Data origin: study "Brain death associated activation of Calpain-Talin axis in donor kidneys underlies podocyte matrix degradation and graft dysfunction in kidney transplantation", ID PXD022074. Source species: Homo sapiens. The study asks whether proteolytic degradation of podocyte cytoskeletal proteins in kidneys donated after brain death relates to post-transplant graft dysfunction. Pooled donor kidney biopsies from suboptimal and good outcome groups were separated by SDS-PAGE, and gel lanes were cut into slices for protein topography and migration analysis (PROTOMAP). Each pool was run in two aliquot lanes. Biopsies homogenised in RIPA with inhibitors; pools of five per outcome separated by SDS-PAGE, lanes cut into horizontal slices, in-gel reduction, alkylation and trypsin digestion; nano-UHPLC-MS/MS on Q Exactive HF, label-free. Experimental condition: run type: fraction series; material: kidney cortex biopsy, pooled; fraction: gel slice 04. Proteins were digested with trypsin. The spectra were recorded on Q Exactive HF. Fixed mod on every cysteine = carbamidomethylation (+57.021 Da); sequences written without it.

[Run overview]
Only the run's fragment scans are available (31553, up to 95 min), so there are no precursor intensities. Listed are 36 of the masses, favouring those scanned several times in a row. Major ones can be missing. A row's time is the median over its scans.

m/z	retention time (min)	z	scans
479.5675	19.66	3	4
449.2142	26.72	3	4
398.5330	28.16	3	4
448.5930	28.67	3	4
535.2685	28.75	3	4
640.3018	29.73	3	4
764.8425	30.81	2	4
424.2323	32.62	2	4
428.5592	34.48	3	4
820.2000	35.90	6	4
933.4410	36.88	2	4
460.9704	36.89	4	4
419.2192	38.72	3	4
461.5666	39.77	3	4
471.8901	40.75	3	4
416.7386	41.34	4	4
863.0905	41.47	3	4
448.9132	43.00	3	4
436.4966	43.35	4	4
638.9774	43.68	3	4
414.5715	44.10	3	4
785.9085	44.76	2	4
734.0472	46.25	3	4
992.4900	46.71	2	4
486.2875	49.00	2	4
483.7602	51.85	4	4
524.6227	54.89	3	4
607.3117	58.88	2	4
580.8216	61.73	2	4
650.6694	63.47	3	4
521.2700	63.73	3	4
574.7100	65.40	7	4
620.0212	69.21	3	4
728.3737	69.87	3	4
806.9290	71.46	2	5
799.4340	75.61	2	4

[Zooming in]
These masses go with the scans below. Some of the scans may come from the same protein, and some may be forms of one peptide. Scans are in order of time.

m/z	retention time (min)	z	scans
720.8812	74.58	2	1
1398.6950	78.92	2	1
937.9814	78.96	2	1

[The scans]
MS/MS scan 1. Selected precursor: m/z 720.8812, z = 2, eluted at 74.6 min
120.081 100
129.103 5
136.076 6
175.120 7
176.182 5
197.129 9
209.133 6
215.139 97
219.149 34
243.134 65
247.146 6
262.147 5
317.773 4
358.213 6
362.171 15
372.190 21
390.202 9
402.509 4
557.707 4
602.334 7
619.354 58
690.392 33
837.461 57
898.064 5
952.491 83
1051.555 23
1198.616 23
Annotation: 175.120 -> y1 +R, 262.147 -> y2 +S, 619.354 -> y5 +PFL, 690.392 -> y6 +A, 837.461 -> y7 +F, 952.491 -> y8 +D, 1051.555 -> y9 +V, 1198.616 -> y10 +F, 243.134 -> b2 +EI, 390.202 -> b3 +F, 602.334 -> y5-NH3, 372.190 -> b3-H2O, 215.139 -> a2, 219.149 -> int FV-CO, 247.146 -> int FV, 358.213 -> int PFL, 362.171 -> int FVD, 120.081 -> imm(F)
Suggested sequence: EIFVDFAPFLSR, probability 99%
From: Lipopolysaccharide-responsive and beige-like anchor protein (LRBA, P50851) (or a close relative)

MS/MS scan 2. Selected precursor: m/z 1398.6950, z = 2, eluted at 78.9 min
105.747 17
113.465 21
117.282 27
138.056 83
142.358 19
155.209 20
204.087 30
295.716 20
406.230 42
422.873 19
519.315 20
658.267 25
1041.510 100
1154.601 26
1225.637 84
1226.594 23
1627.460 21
Annotation: 406.230 -> y4, 519.315 -> y5 +I, 1041.510 -> y10, 1154.601 -> y11 +I, 1225.637 -> y12 +A, 658.267 -> b6
Suggested sequence: NADDLEVSSDIIEAVAISSNSFITTGK, probability 60%
From: Lipopolysaccharide-responsive and beige-like anchor protein (LRBA, P50851), if the peptide is right

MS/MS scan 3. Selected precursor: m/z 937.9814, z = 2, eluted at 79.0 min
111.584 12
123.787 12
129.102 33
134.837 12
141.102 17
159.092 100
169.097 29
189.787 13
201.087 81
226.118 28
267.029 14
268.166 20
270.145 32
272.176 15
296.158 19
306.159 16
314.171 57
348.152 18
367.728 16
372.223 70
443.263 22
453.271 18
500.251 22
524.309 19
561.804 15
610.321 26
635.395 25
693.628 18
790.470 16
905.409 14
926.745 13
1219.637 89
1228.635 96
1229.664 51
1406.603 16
Annotation: 372.223 -> y3 +PQK, 443.263 -> y4 +A, 905.409 -> y8, 1228.635 -> y11 +PLL, 201.087 -> b2 +EA, 314.171 -> b3 +L, 500.251 -> b4 +W, 129.102 -> y1-H2O, 296.158 -> b3-H2O, 141.102 -> int AP-CO, 169.097 -> int AP, 226.118 -> int PQ, 453.271 -> int PLLE, 524.309 -> int PLLEA, 159.092 -> imm(W)
Suggested sequence: EALWFPLLEAMMAPQK, probability 90%
From: Vacuolar protein sorting-associated protein 8 homolog (VPS8, Q8N3P4)

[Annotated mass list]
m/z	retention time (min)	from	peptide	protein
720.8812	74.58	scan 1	EIFVDFAPFLSR	LRBA (or a close relative)
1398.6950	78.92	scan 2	NADDLEVSSDIIEAVAISSNSFITTGK (uncertain)	LRBA, if the peptide is right
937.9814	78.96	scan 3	EALWFPLLEAMMAPQK	VPS8